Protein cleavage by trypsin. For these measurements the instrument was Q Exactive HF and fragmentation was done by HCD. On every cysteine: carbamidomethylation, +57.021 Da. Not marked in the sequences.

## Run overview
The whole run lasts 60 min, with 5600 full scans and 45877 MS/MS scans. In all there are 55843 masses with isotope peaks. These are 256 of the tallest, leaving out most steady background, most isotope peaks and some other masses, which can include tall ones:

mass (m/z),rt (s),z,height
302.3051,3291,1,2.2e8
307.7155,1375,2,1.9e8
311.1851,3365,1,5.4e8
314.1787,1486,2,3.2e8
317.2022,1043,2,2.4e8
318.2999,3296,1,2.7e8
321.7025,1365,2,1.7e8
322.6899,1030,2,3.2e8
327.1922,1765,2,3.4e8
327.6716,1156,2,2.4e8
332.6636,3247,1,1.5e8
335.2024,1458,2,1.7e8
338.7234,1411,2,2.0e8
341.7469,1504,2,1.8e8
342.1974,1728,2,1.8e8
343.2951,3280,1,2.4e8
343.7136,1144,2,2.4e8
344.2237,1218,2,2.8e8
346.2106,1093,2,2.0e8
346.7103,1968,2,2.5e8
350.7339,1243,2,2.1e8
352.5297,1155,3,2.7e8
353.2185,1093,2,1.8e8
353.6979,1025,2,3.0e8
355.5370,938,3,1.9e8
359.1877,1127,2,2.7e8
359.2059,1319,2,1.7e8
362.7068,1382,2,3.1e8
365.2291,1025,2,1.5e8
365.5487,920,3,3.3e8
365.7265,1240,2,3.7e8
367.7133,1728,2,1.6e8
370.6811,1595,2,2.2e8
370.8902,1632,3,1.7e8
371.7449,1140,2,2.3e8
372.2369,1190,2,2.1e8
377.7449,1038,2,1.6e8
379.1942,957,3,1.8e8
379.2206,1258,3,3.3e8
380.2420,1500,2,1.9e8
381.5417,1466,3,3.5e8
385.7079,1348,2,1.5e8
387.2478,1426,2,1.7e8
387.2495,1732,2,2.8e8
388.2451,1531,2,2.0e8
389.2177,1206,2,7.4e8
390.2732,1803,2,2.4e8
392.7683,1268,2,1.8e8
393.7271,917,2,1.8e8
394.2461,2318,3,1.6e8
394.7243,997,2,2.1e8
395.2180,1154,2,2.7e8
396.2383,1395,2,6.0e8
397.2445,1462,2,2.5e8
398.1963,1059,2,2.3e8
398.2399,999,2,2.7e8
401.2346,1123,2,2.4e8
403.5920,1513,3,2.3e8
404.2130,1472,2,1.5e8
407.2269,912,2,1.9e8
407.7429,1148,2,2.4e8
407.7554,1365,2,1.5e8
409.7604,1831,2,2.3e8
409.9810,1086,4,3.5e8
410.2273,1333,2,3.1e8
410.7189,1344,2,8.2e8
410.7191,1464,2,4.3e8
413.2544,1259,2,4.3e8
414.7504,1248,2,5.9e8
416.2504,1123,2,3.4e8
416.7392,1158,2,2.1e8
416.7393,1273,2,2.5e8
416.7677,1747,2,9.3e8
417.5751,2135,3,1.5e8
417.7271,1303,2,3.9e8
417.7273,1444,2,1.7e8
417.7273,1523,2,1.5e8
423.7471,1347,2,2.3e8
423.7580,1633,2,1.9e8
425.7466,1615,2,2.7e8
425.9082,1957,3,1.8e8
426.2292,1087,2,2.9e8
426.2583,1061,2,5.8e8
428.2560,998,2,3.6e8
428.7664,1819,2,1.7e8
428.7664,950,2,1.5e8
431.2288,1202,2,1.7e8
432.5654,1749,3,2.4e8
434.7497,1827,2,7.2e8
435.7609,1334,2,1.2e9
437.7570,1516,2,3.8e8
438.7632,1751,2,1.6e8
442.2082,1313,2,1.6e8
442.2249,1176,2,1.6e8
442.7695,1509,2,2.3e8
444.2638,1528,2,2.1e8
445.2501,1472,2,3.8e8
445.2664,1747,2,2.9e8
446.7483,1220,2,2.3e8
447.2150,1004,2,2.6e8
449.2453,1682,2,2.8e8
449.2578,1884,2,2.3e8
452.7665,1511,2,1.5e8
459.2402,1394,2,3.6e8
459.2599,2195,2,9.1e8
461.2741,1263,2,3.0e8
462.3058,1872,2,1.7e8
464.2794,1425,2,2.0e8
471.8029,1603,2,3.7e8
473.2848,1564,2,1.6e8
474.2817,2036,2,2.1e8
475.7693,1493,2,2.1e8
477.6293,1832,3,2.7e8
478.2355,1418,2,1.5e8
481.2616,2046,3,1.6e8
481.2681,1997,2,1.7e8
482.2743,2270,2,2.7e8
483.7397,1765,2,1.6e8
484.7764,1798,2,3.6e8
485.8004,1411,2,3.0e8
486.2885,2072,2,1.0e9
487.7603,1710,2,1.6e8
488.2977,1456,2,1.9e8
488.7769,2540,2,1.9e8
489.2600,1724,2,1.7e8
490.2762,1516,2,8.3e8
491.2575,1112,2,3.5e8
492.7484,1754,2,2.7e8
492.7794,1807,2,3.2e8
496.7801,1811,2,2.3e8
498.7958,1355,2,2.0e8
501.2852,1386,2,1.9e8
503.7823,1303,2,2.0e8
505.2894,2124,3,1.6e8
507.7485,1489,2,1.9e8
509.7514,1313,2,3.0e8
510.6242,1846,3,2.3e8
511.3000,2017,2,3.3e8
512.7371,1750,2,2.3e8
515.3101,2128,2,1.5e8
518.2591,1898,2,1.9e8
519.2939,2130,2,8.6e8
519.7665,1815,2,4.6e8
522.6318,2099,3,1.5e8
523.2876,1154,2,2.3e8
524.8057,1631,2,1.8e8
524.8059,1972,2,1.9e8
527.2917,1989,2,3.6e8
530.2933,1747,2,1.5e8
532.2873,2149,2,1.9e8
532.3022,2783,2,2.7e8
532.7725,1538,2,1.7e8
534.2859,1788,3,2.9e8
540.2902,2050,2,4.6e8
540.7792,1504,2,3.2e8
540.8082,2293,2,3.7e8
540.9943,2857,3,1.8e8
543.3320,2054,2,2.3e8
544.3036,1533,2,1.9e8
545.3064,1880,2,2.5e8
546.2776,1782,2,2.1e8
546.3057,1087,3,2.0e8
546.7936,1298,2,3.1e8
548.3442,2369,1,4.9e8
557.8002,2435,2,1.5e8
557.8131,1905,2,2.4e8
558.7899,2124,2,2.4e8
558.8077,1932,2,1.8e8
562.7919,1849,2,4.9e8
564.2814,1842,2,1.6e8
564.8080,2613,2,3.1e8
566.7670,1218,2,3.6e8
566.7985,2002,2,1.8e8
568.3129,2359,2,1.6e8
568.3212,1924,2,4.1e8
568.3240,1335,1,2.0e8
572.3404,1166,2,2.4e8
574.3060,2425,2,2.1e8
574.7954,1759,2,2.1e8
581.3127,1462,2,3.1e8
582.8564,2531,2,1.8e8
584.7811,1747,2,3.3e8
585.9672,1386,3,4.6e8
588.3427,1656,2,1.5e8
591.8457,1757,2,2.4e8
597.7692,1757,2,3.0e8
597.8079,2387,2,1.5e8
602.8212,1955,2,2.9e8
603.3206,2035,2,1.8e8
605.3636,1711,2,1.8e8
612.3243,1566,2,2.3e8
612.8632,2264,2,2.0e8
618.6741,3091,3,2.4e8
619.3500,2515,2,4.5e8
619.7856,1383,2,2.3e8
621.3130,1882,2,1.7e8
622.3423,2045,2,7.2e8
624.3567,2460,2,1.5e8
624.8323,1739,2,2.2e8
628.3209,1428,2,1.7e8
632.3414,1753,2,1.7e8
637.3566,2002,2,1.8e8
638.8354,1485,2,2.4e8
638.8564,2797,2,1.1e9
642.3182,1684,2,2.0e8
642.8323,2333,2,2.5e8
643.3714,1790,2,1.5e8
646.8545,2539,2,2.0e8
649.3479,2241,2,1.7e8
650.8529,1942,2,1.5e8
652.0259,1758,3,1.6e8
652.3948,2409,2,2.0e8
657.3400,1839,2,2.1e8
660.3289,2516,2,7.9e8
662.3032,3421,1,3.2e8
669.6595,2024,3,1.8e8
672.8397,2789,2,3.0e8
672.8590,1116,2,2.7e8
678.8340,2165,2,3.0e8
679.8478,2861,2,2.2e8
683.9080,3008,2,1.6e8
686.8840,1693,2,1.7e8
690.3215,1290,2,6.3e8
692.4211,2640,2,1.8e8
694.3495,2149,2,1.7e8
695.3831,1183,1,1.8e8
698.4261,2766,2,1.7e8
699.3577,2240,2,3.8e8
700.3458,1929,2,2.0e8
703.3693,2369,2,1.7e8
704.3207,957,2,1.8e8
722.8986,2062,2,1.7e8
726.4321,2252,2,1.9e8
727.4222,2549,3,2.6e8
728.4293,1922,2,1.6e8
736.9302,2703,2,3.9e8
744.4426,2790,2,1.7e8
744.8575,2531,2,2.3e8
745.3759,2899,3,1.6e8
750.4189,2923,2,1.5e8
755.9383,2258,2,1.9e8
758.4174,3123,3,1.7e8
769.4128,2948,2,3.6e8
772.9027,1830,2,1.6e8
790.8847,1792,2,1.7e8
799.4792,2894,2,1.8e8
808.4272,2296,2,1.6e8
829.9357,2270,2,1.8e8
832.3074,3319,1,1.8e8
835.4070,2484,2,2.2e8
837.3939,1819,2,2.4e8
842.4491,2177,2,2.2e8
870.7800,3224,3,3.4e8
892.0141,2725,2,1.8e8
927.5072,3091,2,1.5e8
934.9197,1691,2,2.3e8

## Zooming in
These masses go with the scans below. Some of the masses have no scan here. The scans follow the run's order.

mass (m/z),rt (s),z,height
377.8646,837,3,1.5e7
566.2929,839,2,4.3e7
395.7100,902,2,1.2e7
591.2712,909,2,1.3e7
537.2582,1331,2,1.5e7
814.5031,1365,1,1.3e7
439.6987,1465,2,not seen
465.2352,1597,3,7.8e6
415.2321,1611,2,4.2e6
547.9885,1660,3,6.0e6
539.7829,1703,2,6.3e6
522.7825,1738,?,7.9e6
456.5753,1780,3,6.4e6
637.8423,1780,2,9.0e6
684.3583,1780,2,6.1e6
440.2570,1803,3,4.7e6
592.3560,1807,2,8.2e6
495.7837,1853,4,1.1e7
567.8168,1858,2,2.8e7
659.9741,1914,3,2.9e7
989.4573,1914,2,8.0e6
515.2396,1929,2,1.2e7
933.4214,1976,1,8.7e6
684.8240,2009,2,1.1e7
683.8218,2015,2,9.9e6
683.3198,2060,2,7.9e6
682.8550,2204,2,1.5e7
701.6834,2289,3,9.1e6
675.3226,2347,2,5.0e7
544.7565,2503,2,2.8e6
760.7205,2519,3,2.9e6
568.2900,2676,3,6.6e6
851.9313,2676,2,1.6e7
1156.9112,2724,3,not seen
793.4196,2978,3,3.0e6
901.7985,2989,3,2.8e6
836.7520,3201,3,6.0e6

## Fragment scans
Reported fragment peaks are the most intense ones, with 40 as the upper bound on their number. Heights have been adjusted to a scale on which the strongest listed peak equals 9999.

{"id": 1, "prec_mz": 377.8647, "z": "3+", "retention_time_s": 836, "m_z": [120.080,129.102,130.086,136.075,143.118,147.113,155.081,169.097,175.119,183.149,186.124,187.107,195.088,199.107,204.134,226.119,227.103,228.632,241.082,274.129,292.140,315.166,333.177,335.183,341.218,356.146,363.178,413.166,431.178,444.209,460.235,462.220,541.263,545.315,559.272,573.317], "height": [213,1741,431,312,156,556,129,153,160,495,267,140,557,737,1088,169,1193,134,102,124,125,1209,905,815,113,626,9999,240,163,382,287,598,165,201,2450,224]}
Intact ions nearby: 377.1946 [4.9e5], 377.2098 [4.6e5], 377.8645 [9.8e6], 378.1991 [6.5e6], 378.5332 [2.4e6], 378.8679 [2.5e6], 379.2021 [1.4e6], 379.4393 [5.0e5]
Assignments:
y1-H2O: 129.10
y1-NH3: 130.09
y1: 147.11
int(GP): 155.08
int(PA): 169.10
y2-H2O: 186.12
y2-NH3: 187.11
b2: 195.09
int(PE-CO): 199.11
y2: 204.13
int(GPA): 226.12
int(PE): 227.10
b3-H2O: 274.13
b3: 292.14
y3-H2O: 315.17
y3: 333.18
a4: 335.18
int(PEE): 356.15
b4: 363.18
int(PEEG): 413.17
y4-H2O: 444.21
b5: 460.24
y4: 462.22
y5-H2O: 541.26
a6: 545.32
y5: 559.27
b6: 573.32
Plausible peptides: {"HGPAPIPEEGK": "very high, 99%"}

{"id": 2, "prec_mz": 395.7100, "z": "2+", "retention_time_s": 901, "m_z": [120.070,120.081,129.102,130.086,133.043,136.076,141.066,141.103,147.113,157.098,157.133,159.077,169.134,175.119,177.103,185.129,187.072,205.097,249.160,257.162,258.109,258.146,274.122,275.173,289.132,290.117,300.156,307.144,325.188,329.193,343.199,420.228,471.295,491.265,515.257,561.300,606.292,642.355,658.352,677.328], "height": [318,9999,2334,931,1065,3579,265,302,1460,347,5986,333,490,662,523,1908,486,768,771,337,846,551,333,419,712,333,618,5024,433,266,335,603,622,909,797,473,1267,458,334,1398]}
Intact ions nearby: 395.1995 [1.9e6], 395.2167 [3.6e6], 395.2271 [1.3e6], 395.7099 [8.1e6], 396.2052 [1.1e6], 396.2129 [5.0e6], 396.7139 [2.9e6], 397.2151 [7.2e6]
Assignments:
y1-H2O: 129.10
y1-NH3: 130.09
immonium C(cam): 133.04
y1: 147.11
a2: 157.13
int(AD-CO): 159.08
b2: 185.13
int(AD): 187.07
int(ADA): 258.11
int(IC): 274.12
y2-H2O: 289.13
y2-NH3: 290.12
b3: 300.16
y2: 307.14
y3: 420.23
y4: 491.27
y5: 606.29
y6: 677.33
Plausible peptides: {"LADAICK": "very high, 99%"}

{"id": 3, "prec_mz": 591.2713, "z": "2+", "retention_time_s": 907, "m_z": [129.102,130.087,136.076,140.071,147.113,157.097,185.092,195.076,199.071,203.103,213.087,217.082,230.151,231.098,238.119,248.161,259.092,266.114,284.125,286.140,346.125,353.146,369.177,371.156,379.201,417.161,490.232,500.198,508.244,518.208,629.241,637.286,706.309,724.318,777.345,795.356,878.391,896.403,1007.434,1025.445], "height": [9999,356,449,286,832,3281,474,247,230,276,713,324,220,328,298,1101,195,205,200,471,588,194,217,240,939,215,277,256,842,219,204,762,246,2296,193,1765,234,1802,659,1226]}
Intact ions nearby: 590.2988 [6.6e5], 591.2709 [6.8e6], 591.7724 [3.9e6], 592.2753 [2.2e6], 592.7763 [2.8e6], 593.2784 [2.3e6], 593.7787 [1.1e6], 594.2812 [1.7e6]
Assignments:
a2: 129.10
y1-NH3: 130.09
y1: 147.11
b2: 157.10
int(SE-H2O): 199.07
int(ET-CO): 203.10
int(ET-H2O): 213.09
int(SE): 217.08
y2-H2O: 230.15
int(ET): 231.10
y2: 248.16
int(EE): 259.09
b3: 286.14
int(SEE): 346.13
b4-H2O: 369.18
y3: 379.20
int(ASEE): 417.16
y4-H2O: 490.23
y4: 508.24
y5: 637.29
y6-H2O: 706.31
y6: 724.32
y7-H2O: 777.35
y7: 795.36
y8-H2O: 878.39
y8: 896.40
y9-H2O: 1007.43
y9: 1025.45
Plausible peptides: {"GVETASEEMTK": "very high, 99%"}

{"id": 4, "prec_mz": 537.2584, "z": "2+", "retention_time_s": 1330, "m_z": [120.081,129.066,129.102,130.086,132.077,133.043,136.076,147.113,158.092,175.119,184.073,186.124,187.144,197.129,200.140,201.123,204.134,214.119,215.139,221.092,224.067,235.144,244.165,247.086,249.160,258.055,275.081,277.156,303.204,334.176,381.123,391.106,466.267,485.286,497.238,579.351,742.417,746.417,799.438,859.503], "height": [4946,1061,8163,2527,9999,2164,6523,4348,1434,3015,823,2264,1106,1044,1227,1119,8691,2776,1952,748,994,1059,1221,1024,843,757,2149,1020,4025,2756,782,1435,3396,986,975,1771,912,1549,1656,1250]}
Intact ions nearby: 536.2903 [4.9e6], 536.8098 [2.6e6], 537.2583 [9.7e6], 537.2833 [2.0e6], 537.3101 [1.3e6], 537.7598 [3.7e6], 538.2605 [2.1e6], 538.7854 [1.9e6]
Assignments:
y1-H2O: 129.10
y1-NH3: 130.09
immonium C(cam): 133.04
immonium Y: 136.08
y1: 147.11
y2-H2O: 186.12
y2: 204.13
a2: 247.09
b2-NH3: 258.06
b2: 275.08
y3: 303.20
int(GYL): 334.18
int(CGY): 381.12
y4: 466.27
int(GYLY): 497.24
y5: 579.35
y6: 742.42
y7: 799.44
Plausible peptides: {"NCGYLYVGK": "very high, 99%"}

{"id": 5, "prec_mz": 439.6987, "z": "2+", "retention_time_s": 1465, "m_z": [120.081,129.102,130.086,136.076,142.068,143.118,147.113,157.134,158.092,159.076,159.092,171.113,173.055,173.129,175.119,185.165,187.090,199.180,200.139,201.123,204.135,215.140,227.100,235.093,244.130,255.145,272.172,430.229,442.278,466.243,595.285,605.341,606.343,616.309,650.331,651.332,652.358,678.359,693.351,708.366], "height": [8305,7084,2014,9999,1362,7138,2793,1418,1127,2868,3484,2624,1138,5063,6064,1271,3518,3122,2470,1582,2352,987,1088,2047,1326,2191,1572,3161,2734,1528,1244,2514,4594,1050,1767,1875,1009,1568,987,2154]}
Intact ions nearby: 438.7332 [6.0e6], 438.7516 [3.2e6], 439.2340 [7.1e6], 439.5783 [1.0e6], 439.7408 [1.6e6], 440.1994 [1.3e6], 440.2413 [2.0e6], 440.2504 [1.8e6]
Assignments:
y1-H2O: 129.10
y1-NH3: 130.09
y1: 147.11
immonium W: 159.09
y2: 204.14
a2: 235.09
y4: 430.23
y5: 616.31
Plausible peptides: {"MMWPEGK": "very high, 98%"}

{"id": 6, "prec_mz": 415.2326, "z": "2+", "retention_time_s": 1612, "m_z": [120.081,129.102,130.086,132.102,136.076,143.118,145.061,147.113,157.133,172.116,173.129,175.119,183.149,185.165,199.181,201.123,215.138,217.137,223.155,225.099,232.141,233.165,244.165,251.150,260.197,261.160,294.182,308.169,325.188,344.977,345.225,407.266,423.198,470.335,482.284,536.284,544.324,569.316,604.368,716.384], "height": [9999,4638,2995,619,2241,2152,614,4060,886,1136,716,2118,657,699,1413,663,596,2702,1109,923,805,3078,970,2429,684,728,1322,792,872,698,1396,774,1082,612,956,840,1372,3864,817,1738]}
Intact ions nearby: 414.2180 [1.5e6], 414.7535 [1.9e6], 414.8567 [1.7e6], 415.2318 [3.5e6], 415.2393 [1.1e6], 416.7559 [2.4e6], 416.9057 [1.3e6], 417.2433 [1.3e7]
Assignments:
immonium F: 120.08
y1-H2O: 129.10
y1-NH3: 130.09
a2: 145.06
y1: 147.11
y2: 294.18
y3: 407.27
b4: 423.20
b5: 536.28
y4: 544.32
Plausible peptides: {"N(deam)GIHLFK": "high, 95%"}

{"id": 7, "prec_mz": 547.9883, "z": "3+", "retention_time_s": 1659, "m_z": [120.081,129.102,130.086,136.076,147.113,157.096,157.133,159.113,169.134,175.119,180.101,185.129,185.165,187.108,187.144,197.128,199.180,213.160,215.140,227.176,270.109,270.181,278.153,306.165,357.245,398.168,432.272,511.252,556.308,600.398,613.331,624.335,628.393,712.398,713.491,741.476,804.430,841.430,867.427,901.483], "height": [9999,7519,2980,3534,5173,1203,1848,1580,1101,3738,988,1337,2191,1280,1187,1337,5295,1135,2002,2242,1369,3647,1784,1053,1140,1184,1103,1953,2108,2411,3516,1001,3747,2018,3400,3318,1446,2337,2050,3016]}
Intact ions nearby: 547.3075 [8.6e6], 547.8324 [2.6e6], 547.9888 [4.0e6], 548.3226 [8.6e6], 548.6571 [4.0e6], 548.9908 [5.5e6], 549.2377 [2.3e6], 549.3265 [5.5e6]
Assignments:
immonium F: 120.08
y1-H2O: 129.10
y1-NH3: 130.09
y1: 147.11
int(PGD): 270.11
y2: 278.15
int(PGDQ): 398.17
b3: 432.27
int(PGDQL): 511.25
a5: 600.40
int(PGDQLI): 624.34
b5: 628.39
b6: 741.48
y7: 804.43
y8: 901.48
Plausible peptides: {"FKRPVIPGDQLIMK": "high, 90%"}

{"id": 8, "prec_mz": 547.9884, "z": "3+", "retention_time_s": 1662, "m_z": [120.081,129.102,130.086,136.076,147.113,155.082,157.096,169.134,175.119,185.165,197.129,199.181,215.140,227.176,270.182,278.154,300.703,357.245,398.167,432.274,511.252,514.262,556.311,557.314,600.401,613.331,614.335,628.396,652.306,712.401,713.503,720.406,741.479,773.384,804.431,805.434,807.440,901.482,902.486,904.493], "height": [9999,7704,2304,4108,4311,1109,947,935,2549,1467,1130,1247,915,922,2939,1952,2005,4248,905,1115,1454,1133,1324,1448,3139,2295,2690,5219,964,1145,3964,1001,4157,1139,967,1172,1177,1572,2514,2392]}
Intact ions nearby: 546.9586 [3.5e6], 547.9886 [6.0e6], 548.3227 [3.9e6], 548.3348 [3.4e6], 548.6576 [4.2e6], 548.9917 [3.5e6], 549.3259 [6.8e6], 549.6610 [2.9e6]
Same precursor as scan 7 and at about the same time. Recurring here: that scan's b3, b5, b6, y1, y2, y7 and y8.
Assignments:
immonium F: 120.08
y1-H2O: 129.10
y1-NH3: 130.09
y1: 147.11
y2: 278.15
int(PGDQ): 398.17
b3: 432.27
int(PGDQL): 511.25
a5: 600.40
b5: 628.40
b6: 741.48
y7: 804.43
y8: 901.48
Plausible peptides: {"FKRPVIPGDQLIMK": "very high, 99%"}

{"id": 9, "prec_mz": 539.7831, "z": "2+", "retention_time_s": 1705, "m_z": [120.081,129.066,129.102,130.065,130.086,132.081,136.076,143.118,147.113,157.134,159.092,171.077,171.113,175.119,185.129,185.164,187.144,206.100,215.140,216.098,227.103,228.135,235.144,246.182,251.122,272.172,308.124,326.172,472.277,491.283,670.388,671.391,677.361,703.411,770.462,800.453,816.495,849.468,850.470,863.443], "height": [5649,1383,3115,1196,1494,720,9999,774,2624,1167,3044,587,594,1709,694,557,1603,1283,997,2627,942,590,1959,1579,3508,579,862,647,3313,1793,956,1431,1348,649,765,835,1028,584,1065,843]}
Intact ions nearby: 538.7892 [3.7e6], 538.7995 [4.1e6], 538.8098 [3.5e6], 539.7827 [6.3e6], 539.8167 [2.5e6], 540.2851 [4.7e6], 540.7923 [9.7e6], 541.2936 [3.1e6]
Assignments:
immonium F: 120.08
y1-H2O: 129.10
y1-NH3: 130.09
y1: 147.11
y2: 246.18
a2: 251.12
int(PEV): 326.17
y4: 472.28
y7: 800.45
Plausible peptides: {"MFTNIPEVK": "very high, 99%"}

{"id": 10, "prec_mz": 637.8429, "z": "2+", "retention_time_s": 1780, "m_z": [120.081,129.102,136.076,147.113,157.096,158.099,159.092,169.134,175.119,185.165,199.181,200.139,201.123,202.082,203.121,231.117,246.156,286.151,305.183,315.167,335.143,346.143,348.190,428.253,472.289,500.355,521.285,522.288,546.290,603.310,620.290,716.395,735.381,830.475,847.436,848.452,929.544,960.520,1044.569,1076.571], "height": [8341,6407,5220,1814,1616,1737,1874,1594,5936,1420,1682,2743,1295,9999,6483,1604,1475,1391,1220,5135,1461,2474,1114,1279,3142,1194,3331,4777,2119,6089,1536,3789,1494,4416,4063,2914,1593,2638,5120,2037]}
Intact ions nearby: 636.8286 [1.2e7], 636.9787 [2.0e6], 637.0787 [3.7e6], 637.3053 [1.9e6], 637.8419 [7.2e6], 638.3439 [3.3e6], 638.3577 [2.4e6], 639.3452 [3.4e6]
Assignments:
y1-H2O: 129.10
y1: 147.11
b2: 202.08
b3: 315.17
y4: 348.19
b4: 428.25
y6: 546.29
y7: 603.31
y8: 716.40
y9: 847.44
y10: 960.52
Plausible peptides: {"SNILMLGPTGSGK": "very high, 99%"}

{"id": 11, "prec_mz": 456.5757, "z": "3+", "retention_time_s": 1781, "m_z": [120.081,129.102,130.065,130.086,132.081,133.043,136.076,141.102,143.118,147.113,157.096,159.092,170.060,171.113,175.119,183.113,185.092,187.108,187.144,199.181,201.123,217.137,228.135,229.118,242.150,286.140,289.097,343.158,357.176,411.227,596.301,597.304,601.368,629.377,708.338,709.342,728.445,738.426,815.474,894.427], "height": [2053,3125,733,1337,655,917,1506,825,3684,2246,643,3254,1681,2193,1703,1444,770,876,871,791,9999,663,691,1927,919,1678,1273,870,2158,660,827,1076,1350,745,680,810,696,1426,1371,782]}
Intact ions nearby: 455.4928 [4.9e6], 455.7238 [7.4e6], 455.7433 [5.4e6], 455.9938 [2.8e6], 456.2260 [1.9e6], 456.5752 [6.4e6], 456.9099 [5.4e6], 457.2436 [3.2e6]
Assignments:
y1-H2O: 129.10
y1-NH3: 130.09
immonium C(cam): 133.04
y1: 147.11
a2: 201.12
b2: 229.12
int(LAG): 242.15
int(AGC): 289.10
b4: 357.18
y6: 601.37
y7: 738.43
Plausible peptides: {"DLAGCIHGLANVK": "high, 90%"}

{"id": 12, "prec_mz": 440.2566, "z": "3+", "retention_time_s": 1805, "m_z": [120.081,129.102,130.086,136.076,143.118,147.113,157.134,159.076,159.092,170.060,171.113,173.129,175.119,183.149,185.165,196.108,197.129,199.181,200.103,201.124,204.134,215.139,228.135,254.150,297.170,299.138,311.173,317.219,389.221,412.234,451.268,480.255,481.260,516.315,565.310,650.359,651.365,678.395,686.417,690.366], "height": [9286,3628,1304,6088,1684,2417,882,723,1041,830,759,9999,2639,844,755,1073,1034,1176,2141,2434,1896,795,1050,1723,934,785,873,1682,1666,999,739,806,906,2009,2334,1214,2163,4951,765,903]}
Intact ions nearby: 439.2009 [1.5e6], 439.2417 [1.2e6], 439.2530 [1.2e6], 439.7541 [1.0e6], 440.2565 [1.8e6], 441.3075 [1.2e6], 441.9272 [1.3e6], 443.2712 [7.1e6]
Assignments:
immonium F: 120.08
y1-H2O: 129.10
y1-NH3: 130.09
y1: 147.11
y2: 204.13
y3: 317.22
b3: 389.22
y5: 516.32
y7: 686.42
b6: 690.37
Plausible peptides: {"M(ox)KIPFGIAQIGK": "very high, 99%"}

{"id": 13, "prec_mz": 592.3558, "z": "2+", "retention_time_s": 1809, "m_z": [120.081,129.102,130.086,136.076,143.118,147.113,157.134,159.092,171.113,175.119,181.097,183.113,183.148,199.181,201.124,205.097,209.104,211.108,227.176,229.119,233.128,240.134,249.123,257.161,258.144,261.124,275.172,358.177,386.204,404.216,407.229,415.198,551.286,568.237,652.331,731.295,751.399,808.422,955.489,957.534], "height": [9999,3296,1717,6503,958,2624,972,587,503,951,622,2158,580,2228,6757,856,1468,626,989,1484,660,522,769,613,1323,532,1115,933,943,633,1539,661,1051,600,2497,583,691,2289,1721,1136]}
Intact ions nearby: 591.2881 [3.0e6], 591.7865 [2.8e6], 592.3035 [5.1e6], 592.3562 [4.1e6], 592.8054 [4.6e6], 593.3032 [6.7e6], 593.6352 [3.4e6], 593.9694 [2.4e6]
Assignments:
y1-H2O: 129.10
y1-NH3: 130.09
y1: 147.11
a2: 199.18
b2: 227.18
b8-NH3: 808.42
y9: 957.53
Plausible peptides: {"ILADLNANVIK": "low, 60%"}

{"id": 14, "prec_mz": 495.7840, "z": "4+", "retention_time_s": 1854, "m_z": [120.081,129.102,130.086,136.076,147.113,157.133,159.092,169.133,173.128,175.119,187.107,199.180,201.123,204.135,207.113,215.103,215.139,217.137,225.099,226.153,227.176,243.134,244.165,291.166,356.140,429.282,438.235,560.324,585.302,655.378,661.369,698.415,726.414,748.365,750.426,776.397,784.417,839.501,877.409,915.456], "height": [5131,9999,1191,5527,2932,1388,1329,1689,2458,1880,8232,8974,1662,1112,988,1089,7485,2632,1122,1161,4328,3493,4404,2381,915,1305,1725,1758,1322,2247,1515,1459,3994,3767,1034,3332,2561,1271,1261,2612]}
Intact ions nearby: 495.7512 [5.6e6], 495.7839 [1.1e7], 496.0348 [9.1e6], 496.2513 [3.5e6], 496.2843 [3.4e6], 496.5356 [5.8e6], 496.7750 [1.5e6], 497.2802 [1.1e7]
Assignments:
y1-H2O: 129.10
y1-NH3: 130.09
y1: 147.11
b3-H2O(2+): 169.13
y2-H2O: 226.15
y2: 244.17
b6-NH3(2+): 291.17
int(MSH): 356.14
y4: 429.28
y5: 560.32
b7: 655.38
b8: 726.41
y7: 784.42
b9: 839.50
y8: 915.46
Plausible peptides: {"KILADGGALIIMSHMGKPK": "very high, 99%"}

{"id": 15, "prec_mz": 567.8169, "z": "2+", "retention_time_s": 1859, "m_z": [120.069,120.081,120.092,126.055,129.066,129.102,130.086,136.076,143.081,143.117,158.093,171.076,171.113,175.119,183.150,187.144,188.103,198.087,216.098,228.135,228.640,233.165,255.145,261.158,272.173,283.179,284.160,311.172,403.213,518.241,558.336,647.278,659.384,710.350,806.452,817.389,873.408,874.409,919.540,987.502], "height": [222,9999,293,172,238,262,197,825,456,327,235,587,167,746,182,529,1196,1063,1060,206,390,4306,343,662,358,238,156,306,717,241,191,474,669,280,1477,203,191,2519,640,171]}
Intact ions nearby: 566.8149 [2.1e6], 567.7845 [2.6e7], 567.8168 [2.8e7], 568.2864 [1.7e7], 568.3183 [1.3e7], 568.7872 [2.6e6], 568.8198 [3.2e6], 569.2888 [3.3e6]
Assignments:
immonium F: 120.08
int(GL-CO): 143.12
y1-NH3: 158.09
int(GL): 171.11
y1: 175.12
a2: 188.10
b2-H2O: 198.09
b2: 216.10
int(IF-CO): 233.17
int(IF): 261.16
b3-H2O: 311.17
y5: 558.34
y6: 659.38
y7: 806.45
y8: 919.54
Plausible peptides: {"NTIFTNVGLR": "very high, 99%"}

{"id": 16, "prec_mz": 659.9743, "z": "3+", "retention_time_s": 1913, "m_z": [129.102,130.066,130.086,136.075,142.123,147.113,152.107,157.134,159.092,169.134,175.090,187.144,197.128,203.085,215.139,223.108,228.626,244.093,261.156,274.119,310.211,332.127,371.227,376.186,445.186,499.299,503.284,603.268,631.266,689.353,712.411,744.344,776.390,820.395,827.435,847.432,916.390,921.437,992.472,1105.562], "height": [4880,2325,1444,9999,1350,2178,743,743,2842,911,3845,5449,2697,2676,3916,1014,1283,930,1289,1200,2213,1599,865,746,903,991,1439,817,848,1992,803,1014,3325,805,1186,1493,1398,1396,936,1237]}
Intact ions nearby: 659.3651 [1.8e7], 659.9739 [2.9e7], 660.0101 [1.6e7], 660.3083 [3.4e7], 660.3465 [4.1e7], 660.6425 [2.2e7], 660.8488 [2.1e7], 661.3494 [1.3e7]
Assignments:
y1-H2O: 129.10
y1-NH3: 130.09
immonium Y: 136.08
y1: 147.11
immonium W: 159.09
a2: 223.11
y3-NH3: 371.23
b4: 445.19
y4: 503.28
a5: 603.27
b5: 631.27
y5: 689.35
b6: 744.34
y6: 776.39
y7: 847.43
b8: 916.39
Plausible peptides: {"YSGHWLGDNTASWDQLK": "very high, 99%"}
Probable co-eluting peptide: LTLATMEAIDGGK (2+, m/z 660.35): b2 215.14, y3 261.16, y4 376.19, y9 921.44, y10 992.47, y11 1105.56

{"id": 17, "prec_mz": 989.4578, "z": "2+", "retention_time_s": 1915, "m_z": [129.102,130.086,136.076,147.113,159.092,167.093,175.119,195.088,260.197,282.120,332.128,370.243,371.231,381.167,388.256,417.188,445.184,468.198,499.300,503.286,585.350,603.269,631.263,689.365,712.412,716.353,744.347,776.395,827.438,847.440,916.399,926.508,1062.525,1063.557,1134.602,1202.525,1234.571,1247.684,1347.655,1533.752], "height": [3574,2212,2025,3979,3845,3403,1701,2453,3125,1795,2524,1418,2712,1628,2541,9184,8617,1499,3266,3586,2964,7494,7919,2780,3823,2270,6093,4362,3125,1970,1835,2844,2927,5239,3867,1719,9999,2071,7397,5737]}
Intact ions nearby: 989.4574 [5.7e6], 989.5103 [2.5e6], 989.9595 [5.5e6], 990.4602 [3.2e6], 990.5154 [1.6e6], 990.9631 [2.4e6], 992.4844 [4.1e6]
Same neutral mass as scan 16, in a different charge state and at about the same time. Recurring here: that scan's b5, b6, b8, y1, y4, y5, y6 and y7.
Assignments:
y1-H2O: 129.10
y1-NH3: 130.09
immonium Y: 136.08
y1: 147.11
immonium W: 159.09
int(GH-CO): 167.09
int(GH): 195.09
y2: 260.20
int(SGH): 282.12
y3-H2O: 370.24
y3-NH3: 371.23
int(GHW): 381.17
y3: 388.26
a4: 417.19
b4: 445.18
int(SGHW): 468.20
y4: 503.29
a5: 603.27
b5: 631.26
y5: 689.37
a6: 716.35
b6: 744.35
y6: 776.40
y7: 847.44
b8: 916.40
y9: 1062.53
b11: 1202.53
y11: 1234.57
y12: 1347.66
Plausible peptides: {"YSGHWLGDNTASWDQLK": "very high, 99%"}

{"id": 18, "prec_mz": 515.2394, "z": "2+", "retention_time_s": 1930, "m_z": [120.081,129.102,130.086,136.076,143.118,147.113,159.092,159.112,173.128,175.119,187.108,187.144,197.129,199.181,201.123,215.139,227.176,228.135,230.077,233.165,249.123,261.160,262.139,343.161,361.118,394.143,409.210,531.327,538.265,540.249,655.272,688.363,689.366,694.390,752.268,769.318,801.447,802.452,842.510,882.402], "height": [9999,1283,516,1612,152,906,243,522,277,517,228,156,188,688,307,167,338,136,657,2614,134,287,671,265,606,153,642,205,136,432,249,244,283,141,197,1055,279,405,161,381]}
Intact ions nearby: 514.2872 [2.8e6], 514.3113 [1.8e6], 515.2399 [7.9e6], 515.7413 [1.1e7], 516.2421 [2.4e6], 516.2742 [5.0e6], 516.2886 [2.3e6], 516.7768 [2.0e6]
Assignments:
immonium F: 120.08
y1-H2O: 129.10
y1-NH3: 130.09
y1: 147.11
int(LN): 228.14
int(ND): 230.08
a2: 233.17
b2: 261.16
y2: 262.14
int(LND): 343.16
int(NDM): 361.12
int(DMF): 394.14
y3: 409.21
y4: 540.25
y5: 655.27
y6: 769.32
y7: 882.40
Plausible peptides: {"FLNDMFDK": "very high, 99%"}

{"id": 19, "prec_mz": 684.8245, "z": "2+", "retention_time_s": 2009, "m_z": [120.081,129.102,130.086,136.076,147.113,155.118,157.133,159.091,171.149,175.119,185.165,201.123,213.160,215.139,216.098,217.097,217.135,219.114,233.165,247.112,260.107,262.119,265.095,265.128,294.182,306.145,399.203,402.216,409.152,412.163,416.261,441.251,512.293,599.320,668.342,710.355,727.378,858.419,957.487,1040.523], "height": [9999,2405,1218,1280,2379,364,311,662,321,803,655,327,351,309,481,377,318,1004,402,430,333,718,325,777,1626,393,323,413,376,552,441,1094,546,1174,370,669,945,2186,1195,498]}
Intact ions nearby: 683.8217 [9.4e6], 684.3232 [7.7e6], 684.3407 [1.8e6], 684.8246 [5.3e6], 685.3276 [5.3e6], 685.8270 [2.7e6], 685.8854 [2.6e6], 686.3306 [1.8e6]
Assignments:
immonium F: 120.08
y1-H2O: 129.10
y1-NH3: 130.09
y1: 147.11
int(QS): 216.10
int(AF): 219.11
int(M(ox)V): 247.11
int(MQ): 260.11
b2: 262.12
y2: 294.18
int(SAF): 306.15
b3: 409.15
y3: 441.25
y5: 599.32
y6-NH3: 710.36
y6: 727.38
y7: 858.42
y8: 957.49
y9-CH4SO: 1040.52
Plausible peptides: {"FNM(ox)VMQSAFFK via the M+3 peak": "very high, 99%"}

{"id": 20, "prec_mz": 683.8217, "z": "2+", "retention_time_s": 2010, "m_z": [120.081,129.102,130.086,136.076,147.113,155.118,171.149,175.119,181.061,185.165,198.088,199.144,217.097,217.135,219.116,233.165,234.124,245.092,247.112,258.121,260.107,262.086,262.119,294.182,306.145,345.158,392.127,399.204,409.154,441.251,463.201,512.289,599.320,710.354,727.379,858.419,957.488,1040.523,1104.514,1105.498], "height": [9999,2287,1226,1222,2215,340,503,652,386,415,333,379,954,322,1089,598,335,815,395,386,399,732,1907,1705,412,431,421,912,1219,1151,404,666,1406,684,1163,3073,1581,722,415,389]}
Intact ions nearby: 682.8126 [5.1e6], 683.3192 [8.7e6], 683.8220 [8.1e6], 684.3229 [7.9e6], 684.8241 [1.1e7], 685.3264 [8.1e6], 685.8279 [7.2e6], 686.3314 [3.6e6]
Assignments:
immonium F: 120.08
y1-H2O: 129.10
y1-NH3: 130.09
y1: 147.11
int(M(ox)V-CO): 219.12
a2: 234.12
b2-NH3: 245.09
int(M(ox)V): 247.11
int(MQ): 260.11
int(NM(ox)): 262.09
b2: 262.12
y2: 294.18
int(SAF): 306.15
b3-CH4SO: 345.16
b3-NH3: 392.13
b3: 409.15
y3: 441.25
y4: 512.29
y5: 599.32
y6-NH3: 710.35
y6: 727.38
y7: 858.42
y8: 957.49
y9-CH4SO: 1040.52
y9: 1104.51
Plausible peptides: {"FNM(ox)VMQSAFFK via the M+1 peak": "very high, 99%"}

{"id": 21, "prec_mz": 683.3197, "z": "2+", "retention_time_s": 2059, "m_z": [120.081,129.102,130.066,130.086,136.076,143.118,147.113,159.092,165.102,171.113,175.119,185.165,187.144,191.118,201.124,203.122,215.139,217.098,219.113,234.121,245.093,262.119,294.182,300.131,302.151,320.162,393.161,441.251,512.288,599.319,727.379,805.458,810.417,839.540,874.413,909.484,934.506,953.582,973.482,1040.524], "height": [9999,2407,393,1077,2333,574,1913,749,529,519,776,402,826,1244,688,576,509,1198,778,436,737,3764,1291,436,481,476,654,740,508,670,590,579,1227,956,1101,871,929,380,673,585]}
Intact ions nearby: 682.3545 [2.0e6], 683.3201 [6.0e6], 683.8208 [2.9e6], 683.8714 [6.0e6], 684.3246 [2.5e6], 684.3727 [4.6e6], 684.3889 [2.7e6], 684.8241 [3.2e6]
Assignments:
immonium F: 120.08
y1-H2O: 129.10
y1-NH3: 130.09
y1: 147.11
int(AF-CO): 191.12
int(AF): 219.11
a2: 234.12
b2-NH3: 245.09
b2: 262.12
y2: 294.18
b3: 393.16
y3: 441.25
y4: 512.29
y5: 599.32
y6: 727.38
y7-CH4SO: 810.42
y7: 874.41
y8-CH4SO: 909.48
y8: 973.48
y9-CH4SO: 1040.52
Plausible peptides: {"FNMVM(ox)QSAFFK": "very high, 99%"}

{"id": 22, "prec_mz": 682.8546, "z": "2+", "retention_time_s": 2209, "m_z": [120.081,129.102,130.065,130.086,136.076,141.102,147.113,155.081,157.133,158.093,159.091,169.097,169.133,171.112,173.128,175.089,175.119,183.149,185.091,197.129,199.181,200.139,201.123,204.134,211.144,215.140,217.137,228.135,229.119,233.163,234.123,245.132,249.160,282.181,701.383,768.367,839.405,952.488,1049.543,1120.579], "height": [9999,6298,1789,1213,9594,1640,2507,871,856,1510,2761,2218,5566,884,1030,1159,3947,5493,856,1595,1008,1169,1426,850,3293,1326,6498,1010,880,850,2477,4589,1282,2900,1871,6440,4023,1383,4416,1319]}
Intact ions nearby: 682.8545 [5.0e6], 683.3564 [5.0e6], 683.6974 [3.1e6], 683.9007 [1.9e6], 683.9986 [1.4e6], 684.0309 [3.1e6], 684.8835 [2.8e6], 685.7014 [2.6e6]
Assignments:
immonium F: 120.08
immonium Y: 136.08
int(AP-CO): 141.10
y1-NH3: 158.09
int(AP): 169.10
y1: 175.12
int(PI-CO): 183.15
int(PI): 211.14
a2: 217.14
b2: 245.13
int(API): 282.18
y6: 768.37
y7: 839.41
y8: 952.49
y9: 1049.54
y10: 1120.58
Plausible peptides: {"LMAPIAPFYADR": "very high, 99%"}

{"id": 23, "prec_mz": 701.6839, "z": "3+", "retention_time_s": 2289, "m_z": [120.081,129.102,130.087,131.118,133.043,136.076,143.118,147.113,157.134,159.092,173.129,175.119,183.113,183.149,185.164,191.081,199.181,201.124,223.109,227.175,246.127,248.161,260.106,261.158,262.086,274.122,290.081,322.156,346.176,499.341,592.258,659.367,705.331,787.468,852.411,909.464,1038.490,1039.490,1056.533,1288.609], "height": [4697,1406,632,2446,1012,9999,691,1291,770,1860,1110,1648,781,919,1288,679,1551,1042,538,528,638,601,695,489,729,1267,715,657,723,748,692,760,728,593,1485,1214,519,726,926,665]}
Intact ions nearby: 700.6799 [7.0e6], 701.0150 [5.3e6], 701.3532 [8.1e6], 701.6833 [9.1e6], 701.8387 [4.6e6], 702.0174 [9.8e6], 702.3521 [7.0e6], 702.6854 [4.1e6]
Assignments:
immonium F: 120.08
immonium C(cam): 133.04
immonium Y: 136.08
y1: 175.12
a2: 246.13
int(LF): 261.16
int(CE-CO): 262.09
b2: 274.12
int(CE): 290.08
y4: 499.34
y5: 659.37
y7: 909.46
y8: 1056.53
Plausible peptides: {"ICESGGIVDLFSYCPVKR via the M+3 peak": "high, 90%"}

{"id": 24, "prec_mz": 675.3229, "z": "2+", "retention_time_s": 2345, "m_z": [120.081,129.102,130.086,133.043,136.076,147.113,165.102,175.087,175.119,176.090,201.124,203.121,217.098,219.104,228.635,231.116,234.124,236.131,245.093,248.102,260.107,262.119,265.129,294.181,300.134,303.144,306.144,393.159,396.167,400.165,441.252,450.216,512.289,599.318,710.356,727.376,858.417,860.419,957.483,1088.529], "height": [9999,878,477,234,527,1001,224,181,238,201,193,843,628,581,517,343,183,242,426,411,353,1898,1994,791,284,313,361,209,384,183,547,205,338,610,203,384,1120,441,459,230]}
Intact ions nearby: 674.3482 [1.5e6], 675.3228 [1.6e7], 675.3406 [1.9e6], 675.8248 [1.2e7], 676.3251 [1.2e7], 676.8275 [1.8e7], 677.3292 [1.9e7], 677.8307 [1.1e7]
Compared with scan 21, this peptide measures about 15.99 Da lighter. Shared peaks include that scan's b2, b3, y1, y2, y3, y4, y5 and y6. Moved by the same mass: scan 21's y7 to 858.42, y8 to 957.48.
Assignments:
immonium F: 120.08
y1-H2O: 129.10
y1-NH3: 130.09
y1: 147.11
int(MV-CO): 203.12
int(MV): 231.12
a2: 234.12
b2-NH3: 245.09
int(MQ): 260.11
b2: 262.12
y2: 294.18
int(SAF): 306.14
b3: 393.16
y3: 441.25
y4: 512.29
y5: 599.32
y6-NH3: 710.36
y6: 727.38
y7: 858.42
y8: 957.48
y9: 1088.53
Plausible peptides: {"FNMVMQSAFFK": "very high, 99%"}

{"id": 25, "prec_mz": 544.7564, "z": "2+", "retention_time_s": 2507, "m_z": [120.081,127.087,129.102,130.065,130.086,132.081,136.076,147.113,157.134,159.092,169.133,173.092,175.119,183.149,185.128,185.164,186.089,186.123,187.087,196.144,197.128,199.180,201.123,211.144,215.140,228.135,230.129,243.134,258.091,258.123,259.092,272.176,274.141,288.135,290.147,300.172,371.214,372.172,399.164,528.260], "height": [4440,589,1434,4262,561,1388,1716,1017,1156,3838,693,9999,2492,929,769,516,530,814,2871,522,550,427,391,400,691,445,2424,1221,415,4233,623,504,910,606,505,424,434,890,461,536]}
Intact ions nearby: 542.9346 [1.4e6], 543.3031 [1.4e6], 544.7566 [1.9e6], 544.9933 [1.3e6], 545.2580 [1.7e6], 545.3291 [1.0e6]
Assignments:
immonium W: 159.09
y2: 173.09
a2: 230.13
b2: 258.12
y3: 274.14
b3: 371.21
Plausible peptides: {"AWLEEWTGP": "very low, 35%"}

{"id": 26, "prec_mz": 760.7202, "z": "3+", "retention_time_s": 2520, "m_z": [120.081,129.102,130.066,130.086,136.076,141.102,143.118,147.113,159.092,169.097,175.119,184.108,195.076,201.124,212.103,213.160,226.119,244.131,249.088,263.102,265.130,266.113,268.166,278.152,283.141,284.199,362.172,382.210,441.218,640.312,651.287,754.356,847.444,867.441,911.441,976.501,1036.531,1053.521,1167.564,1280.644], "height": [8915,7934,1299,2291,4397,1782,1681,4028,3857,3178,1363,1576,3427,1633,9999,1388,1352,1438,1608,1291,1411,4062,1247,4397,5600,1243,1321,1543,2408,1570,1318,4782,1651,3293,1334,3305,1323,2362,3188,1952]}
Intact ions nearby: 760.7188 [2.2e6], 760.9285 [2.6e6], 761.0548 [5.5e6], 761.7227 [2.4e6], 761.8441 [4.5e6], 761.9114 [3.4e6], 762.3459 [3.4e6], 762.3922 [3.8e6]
Assignments:
immonium F: 120.08
y1-H2O: 129.10
y1-NH3: 130.09
immonium Y: 136.08
int(PA-CO): 141.10
y1: 147.11
immonium W: 159.09
int(PA): 169.10
a2: 184.11
b2-NH3: 195.08
b2: 212.10
int(DK): 244.13
int(FD): 263.10
b3-H2O: 265.13
b3-NH3: 266.11
int(PAV): 268.17
y2: 278.15
b3: 283.14
int(VFD): 362.17
b4: 382.21
y3: 441.22
y5: 640.31
y6: 754.36
b15-H2O(2+): 847.44
y7: 867.44
y8: 1053.52
y9: 1167.56
y10: 1280.64
Plausible peptides: {"NPAVFDIDKLNWINAQYMK": "very high, 99%"}

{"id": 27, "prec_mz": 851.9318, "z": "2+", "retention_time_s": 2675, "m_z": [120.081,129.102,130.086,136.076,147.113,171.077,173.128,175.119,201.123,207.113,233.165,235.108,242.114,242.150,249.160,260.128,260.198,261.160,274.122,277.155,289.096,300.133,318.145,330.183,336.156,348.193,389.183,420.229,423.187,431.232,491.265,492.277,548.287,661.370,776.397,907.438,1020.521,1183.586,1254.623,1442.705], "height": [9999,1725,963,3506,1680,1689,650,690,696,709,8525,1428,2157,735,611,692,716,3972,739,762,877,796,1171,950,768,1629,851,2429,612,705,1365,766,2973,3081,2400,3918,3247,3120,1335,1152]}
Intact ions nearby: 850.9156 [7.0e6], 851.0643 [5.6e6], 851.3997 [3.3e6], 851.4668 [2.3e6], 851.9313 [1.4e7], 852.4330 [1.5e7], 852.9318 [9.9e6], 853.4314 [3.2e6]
Assignments:
immonium F: 120.08
y1-H2O: 129.10
y1-NH3: 130.09
immonium Y: 136.08
y1: 147.11
int(FS-CO): 207.11
a2: 233.17
int(FS): 235.11
int(LGA): 242.15
int(YL-CO): 249.16
y2: 260.20
b2: 261.16
int(CI): 274.12
int(YL): 277.16
int(GAC): 289.10
int(FST-H2O): 318.15
b3-H2O: 330.18
int(FST): 336.16
b3: 348.19
y3: 420.23
int(STAY): 423.19
b4-H2O: 431.23
y4: 491.27
y5: 548.29
y6: 661.37
y7: 776.40
y8: 907.44
y9: 1020.52
y10: 1183.59
y11: 1254.62
y13: 1442.71
Plausible peptides: {"LFSTAYLMDLGACIK": "very high, 99%"}

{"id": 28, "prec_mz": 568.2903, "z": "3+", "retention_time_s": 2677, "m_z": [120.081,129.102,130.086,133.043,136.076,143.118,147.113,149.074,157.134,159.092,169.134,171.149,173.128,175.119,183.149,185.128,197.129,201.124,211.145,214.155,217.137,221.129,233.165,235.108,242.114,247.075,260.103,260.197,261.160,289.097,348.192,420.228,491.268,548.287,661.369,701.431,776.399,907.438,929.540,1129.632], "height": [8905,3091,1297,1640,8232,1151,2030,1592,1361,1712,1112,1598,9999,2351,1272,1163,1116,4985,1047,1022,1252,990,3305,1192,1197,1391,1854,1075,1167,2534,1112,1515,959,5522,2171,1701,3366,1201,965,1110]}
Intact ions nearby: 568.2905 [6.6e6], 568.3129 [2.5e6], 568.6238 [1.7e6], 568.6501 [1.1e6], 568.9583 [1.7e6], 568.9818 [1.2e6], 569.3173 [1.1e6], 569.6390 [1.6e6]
Same neutral mass as scan 27, in a different charge state and at about the same time. The peaks in common include that scan's y1, y2, y3, y4, y5, y6, y7 and y8.
Assignments:
immonium F: 120.08
y1-H2O: 129.10
y1-NH3: 130.09
immonium C(cam): 133.04
immonium Y: 136.08
y1: 147.11
a2: 233.17
int(FS): 235.11
int(MD): 247.08
y2: 260.20
b2: 261.16
int(GAC): 289.10
b3: 348.19
y3: 420.23
y4: 491.27
y5: 548.29
y6: 661.37
y7: 776.40
y8: 907.44
Plausible peptides: {"LFSTAYLMDLGACIK": "very high, 99%"}

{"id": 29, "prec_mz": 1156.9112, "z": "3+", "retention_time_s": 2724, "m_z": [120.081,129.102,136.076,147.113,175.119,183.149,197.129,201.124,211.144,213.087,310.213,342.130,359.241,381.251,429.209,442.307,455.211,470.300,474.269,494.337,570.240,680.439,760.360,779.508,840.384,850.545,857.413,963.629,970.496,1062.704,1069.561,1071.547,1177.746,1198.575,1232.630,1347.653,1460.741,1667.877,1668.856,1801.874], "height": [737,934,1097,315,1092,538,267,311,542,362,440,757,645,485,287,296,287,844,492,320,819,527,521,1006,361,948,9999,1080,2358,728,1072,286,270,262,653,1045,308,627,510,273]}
Assignments:
immonium Y: 136.08
y1: 175.12
int(IP-CO): 183.15
int(IP): 211.14
int(DP): 213.09
int(PIV): 310.21
int(PDE): 342.13
y3: 359.24
b7-H2O(2+): 381.25
y8(2+): 429.21
a4: 442.31
b4: 470.30
y4: 474.27
int(PIVAI): 494.34
int(PDEID): 570.24
b6: 680.44
y7: 760.36
b7: 779.51
y8-NH3: 840.38
b8: 850.55
y8: 857.41
b9: 963.63
y9: 970.50
b10: 1062.70
y10: 1069.56
y11: 1232.63
y12: 1347.65
y13: 1460.74
b15: 1667.88
y16: 1801.87
Plausible peptides: {"KLDIPIVAIVDTNCDPDEIDYVIPGNDDAIR": "very high, 99%"}

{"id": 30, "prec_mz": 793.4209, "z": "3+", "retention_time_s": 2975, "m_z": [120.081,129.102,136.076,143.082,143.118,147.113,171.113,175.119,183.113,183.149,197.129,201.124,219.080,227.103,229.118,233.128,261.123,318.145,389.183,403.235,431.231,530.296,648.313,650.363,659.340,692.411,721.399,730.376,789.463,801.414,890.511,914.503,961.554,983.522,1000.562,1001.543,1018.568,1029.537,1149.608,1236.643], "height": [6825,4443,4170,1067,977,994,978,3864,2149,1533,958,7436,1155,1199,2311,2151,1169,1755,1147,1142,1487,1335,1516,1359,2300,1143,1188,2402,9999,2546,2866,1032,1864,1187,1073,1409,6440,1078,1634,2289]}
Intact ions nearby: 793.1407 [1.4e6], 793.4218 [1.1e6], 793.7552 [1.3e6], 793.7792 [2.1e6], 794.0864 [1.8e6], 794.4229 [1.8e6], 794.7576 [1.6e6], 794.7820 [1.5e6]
Assignments:
immonium Y: 136.08
int(AA): 143.08
int(GL-CO): 143.12
int(GL): 171.11
y1: 175.12
int(VP): 197.13
a2: 201.12
int(SM): 219.08
b2: 229.12
int(PY-CO): 233.13
int(PY): 261.12
int(PYG): 318.15
int(PYQ): 389.18
int(PYGL): 431.23
int(PYGLV): 530.30
b6: 659.34
y5: 692.41
y6: 789.46
y7: 890.51
y8: 961.55
y9-H2O: 1000.56
y9-NH3: 1001.54
y9: 1018.57
b10: 1029.54
y10: 1149.61
y11: 1236.64
Plausible peptides: {"EVPYGLVEAALSMGATPYQIIR": "very high, 99%"}

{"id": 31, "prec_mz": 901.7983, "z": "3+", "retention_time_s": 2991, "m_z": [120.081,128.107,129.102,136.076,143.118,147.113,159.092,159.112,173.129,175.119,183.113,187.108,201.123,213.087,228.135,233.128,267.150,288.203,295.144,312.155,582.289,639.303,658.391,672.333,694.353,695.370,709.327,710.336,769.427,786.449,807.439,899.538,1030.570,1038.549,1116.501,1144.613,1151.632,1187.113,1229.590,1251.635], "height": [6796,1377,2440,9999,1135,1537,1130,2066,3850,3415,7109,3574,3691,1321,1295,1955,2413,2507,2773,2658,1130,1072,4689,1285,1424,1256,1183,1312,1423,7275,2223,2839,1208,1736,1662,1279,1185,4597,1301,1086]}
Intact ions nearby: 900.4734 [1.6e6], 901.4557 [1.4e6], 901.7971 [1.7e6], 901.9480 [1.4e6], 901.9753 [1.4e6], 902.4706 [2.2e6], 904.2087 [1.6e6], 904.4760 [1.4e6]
Assignments:
immonium Y: 136.08
a2: 173.13
y1: 175.12
b2-H2O: 183.11
b2: 201.12
int(LN): 228.14
y2: 288.20
b3-H2O: 312.16
y6: 658.39
y7-NH3: 769.43
y7: 786.45
y8: 899.54
y9: 1030.57
y10: 1144.61
y20(2+): 1187.11
y21(2+): 1251.64
Plausible peptides: {"VTEPYNDLVREELNMIQGALELR via the M+1 peak": "high, 90%"}

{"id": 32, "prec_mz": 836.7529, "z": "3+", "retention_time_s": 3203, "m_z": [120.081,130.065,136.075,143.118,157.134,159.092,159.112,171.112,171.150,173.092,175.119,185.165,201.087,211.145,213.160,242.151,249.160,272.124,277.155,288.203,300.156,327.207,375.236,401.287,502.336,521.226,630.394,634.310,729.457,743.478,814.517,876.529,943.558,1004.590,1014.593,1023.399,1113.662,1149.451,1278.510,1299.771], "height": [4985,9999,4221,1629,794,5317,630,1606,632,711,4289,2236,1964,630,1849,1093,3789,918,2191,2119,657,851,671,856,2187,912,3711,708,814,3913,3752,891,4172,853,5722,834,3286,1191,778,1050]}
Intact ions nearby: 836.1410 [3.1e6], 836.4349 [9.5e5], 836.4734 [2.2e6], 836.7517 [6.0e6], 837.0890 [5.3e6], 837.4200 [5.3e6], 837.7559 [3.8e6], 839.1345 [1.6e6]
Assignments:
immonium Y: 136.08
int(VA-CO): 143.12
immonium W: 159.09
int(VA): 171.11
int(AE-CO): 173.09
y1: 175.12
int(AE): 201.09
int(IQ): 242.15
a2: 249.16
int(AEA): 272.12
b2: 277.16
y2: 288.20
int(VAE): 300.16
y3: 401.29
y4: 502.34
b4: 521.23
y5: 630.39
b5: 634.31
y6: 743.48
y7: 814.52
y8: 943.56
y9: 1014.59
b8: 1023.40
y10: 1113.66
b10-H2O: 1278.51
y12: 1299.77
Plausible peptides: {"IYEDLDNCWSVVAEAIQTILR": "very high, 99%"}
Probable co-eluting peptide: VLFDTTVGPLLFAQQFLQLSIR (3+, m/z 836.14): b2 213.16, y3 375.24, y6 729.46, y7 876.53, y8 1004.59

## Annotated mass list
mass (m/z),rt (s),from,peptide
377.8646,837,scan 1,HGPAPIPEEGK
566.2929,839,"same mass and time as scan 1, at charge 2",HGPAPIPEEGK
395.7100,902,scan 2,LADAICK
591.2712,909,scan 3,GVETASEEMTK
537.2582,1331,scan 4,NCGYLYVGK
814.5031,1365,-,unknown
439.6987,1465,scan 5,MMWPEGK
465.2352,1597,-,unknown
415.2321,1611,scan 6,N(deam)GIHLFK
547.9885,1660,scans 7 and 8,FKRPVIPGDQLIMK
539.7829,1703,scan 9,MFTNIPEVK
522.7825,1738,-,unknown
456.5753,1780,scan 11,DLAGCIHGLANVK
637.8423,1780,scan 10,SNILMLGPTGSGK
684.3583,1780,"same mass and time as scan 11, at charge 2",DLAGCIHGLANVK
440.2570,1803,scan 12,M(ox)KIPFGIAQIGK
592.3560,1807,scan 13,ILADLNANVIK (uncertain)
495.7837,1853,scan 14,KILADGGALIIMSHMGKPK
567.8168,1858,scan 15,NTIFTNVGLR
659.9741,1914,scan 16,YSGHWLGDNTASWDQLK
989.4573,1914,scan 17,YSGHWLGDNTASWDQLK
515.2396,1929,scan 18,FLNDMFDK
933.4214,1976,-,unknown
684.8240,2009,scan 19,FNM(ox)VMQSAFFK via the M+3 peak
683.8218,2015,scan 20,FNM(ox)VMQSAFFK via the M+1 peak
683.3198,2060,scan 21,FNMVM(ox)QSAFFK
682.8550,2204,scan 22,LMAPIAPFYADR
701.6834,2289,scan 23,ICESGGIVDLFSYCPVKR via the M+3 peak
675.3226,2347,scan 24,FNMVMQSAFFK
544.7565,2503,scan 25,AWLEEWTGP (only a guess)
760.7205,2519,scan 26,NPAVFDIDKLNWINAQYMK
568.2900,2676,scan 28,LFSTAYLMDLGACIK
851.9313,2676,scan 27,LFSTAYLMDLGACIK
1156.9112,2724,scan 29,KLDIPIVAIVDTNCDPDEIDYVIPGNDDAIR
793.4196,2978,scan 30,EVPYGLVEAALSMGATPYQIIR
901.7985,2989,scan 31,VTEPYNDLVREELNMIQGALELR via the M+1 peak
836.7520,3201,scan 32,IYEDLDNCWSVVAEAIQTILR